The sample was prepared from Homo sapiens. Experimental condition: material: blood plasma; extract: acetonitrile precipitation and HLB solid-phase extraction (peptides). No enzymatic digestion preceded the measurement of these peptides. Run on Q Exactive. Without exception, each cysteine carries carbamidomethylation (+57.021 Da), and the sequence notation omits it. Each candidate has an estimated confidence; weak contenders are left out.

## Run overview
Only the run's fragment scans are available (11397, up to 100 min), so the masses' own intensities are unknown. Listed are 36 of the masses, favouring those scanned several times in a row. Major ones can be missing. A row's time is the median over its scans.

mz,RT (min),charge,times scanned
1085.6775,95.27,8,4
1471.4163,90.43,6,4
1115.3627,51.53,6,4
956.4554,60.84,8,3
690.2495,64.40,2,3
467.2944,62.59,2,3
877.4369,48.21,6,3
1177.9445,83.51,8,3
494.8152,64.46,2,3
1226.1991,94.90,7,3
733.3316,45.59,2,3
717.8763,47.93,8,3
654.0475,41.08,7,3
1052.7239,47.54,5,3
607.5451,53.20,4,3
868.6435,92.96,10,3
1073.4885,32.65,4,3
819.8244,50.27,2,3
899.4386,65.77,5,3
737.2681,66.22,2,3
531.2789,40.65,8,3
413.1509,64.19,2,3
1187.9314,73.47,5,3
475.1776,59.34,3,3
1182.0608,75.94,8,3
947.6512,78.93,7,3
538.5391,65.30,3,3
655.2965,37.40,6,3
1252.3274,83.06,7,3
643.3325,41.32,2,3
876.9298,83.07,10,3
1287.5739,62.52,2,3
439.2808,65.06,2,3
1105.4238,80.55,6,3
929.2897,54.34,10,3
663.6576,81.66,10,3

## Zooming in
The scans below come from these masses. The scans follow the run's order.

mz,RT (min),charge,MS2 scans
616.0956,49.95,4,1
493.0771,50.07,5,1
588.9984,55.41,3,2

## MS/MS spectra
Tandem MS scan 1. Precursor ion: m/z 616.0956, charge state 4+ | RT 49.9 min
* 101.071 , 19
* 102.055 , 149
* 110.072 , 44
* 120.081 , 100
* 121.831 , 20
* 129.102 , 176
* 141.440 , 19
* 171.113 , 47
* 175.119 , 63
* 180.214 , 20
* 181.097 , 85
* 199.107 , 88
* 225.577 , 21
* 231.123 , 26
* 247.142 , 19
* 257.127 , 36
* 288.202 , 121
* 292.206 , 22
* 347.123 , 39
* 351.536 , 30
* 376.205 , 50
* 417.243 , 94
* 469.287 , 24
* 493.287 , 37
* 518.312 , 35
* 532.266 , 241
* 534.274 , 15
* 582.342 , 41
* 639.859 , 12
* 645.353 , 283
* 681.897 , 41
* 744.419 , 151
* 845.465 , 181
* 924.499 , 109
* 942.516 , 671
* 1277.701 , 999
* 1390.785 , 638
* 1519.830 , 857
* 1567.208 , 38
Peak identities: {"175.119": "y1 +R", "288.202": "y2 +I", "417.243": "y3 +E", "532.266": "y4 +D", "645.353": "y5 +I", "744.419": "y6 +V", "845.465": "y7 +T", "942.516": "y8 +P", "493.287": "b5", "247.142": "b5++", "1277.701": "b12", "1390.785": "b13 +L", "1519.830": "b14 +E", "924.499": "y8-H2O", "120.081": "b3-H2O++", "376.205": "b4-H2O", "101.071": "a2", "171.113": "internal-AV", "181.097": "internal-PT-H2O", "199.107": "internal-PT", "102.055": "imm E", "110.072": "imm H"}
Best match: AGKHVPRAVFVDLEPTVIDEIR
Est. probability: 99%

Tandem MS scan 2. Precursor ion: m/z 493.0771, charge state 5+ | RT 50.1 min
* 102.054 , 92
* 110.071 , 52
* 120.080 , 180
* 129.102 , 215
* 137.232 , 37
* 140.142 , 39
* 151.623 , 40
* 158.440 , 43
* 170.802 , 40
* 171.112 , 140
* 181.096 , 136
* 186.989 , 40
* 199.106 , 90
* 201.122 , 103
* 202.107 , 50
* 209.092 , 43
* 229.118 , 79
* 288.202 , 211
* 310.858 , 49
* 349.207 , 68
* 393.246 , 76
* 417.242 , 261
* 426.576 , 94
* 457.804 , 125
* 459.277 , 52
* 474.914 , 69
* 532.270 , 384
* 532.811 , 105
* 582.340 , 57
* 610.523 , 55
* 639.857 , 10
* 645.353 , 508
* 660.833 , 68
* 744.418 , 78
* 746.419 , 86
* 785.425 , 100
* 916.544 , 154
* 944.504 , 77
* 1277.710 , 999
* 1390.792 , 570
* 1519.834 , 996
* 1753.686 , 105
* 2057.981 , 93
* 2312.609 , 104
Same neutral mass as scan 1, at another charge and at about the same time. Shared peaks include scan 1's b12, b13, b14, y2, y3, y4, y5 and y6.
Peak identities: {"288.202": "y2 +IR", "417.242": "y3 +E", "532.270": "y4 +D", "645.353": "y5 +I", "744.418": "y6 +V", "916.544": "b9", "1277.710": "b12 +FVD", "426.576": "b12+++", "1390.792": "b13 +L", "1519.834": "b14 +E", "120.080": "b3-H2O++", "171.112": "internal-AV", "181.096": "internal-PT-H2O", "199.106": "internal-PT", "201.122": "internal-TV", "229.118": "internal-DL", "102.054": "imm E", "110.071": "imm H"}
Best match: AGKHVPRAVFVDLEPTVIDEIR
Est. probability: 90%

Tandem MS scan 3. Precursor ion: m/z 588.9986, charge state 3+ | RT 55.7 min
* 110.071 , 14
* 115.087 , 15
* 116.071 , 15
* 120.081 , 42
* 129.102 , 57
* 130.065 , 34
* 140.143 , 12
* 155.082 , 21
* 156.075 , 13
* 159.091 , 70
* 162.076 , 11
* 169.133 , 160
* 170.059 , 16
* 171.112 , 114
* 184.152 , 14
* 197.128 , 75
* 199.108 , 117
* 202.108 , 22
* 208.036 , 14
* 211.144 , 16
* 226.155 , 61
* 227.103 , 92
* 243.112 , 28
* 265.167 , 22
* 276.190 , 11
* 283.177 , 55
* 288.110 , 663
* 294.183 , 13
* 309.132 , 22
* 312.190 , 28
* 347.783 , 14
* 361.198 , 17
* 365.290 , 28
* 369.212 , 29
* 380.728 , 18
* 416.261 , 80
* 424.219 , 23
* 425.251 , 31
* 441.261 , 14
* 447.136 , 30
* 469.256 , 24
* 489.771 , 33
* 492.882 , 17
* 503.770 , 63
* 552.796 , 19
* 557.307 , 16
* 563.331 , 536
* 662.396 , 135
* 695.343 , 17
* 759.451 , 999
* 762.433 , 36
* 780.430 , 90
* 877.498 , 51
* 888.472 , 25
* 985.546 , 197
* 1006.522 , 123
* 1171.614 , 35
Peak identities: {"416.261": "y4", "563.331": "y5 +F", "662.396": "y6 +V", "759.451": "y7 +P", "985.546": "y9 +PE", "1171.614": "y10 +W", "199.108": "b2 +TP", "312.190": "b3 +L", "369.212": "b4 +G", "780.430": "b7 +PKW", "877.498": "b8 +P", "1006.522": "b9 +E", "503.770": "b9++", "294.183": "b3-H2O", "762.433": "b7-H2O", "171.112": "a2", "155.082": "internal-GP", "169.133": "internal-PV-CO", "197.128": "internal-PV", "211.144": "internal-PL", "226.155": "internal-PK", "227.103": "internal-PE", "283.177": "internal-GPK", "361.198": "internal-FGR", "469.256": "internal-GPKW", "120.081": "imm F", "159.091": "imm W"}
Best match: TPLGPKWPEPVFGRLA
Est. probability: 99%

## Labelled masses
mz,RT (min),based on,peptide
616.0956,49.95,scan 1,AGKHVPRAVFVDLEPTVIDEIR
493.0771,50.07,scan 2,AGKHVPRAVFVDLEPTVIDEIR
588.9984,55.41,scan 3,TPLGPKWPEPVFGRLA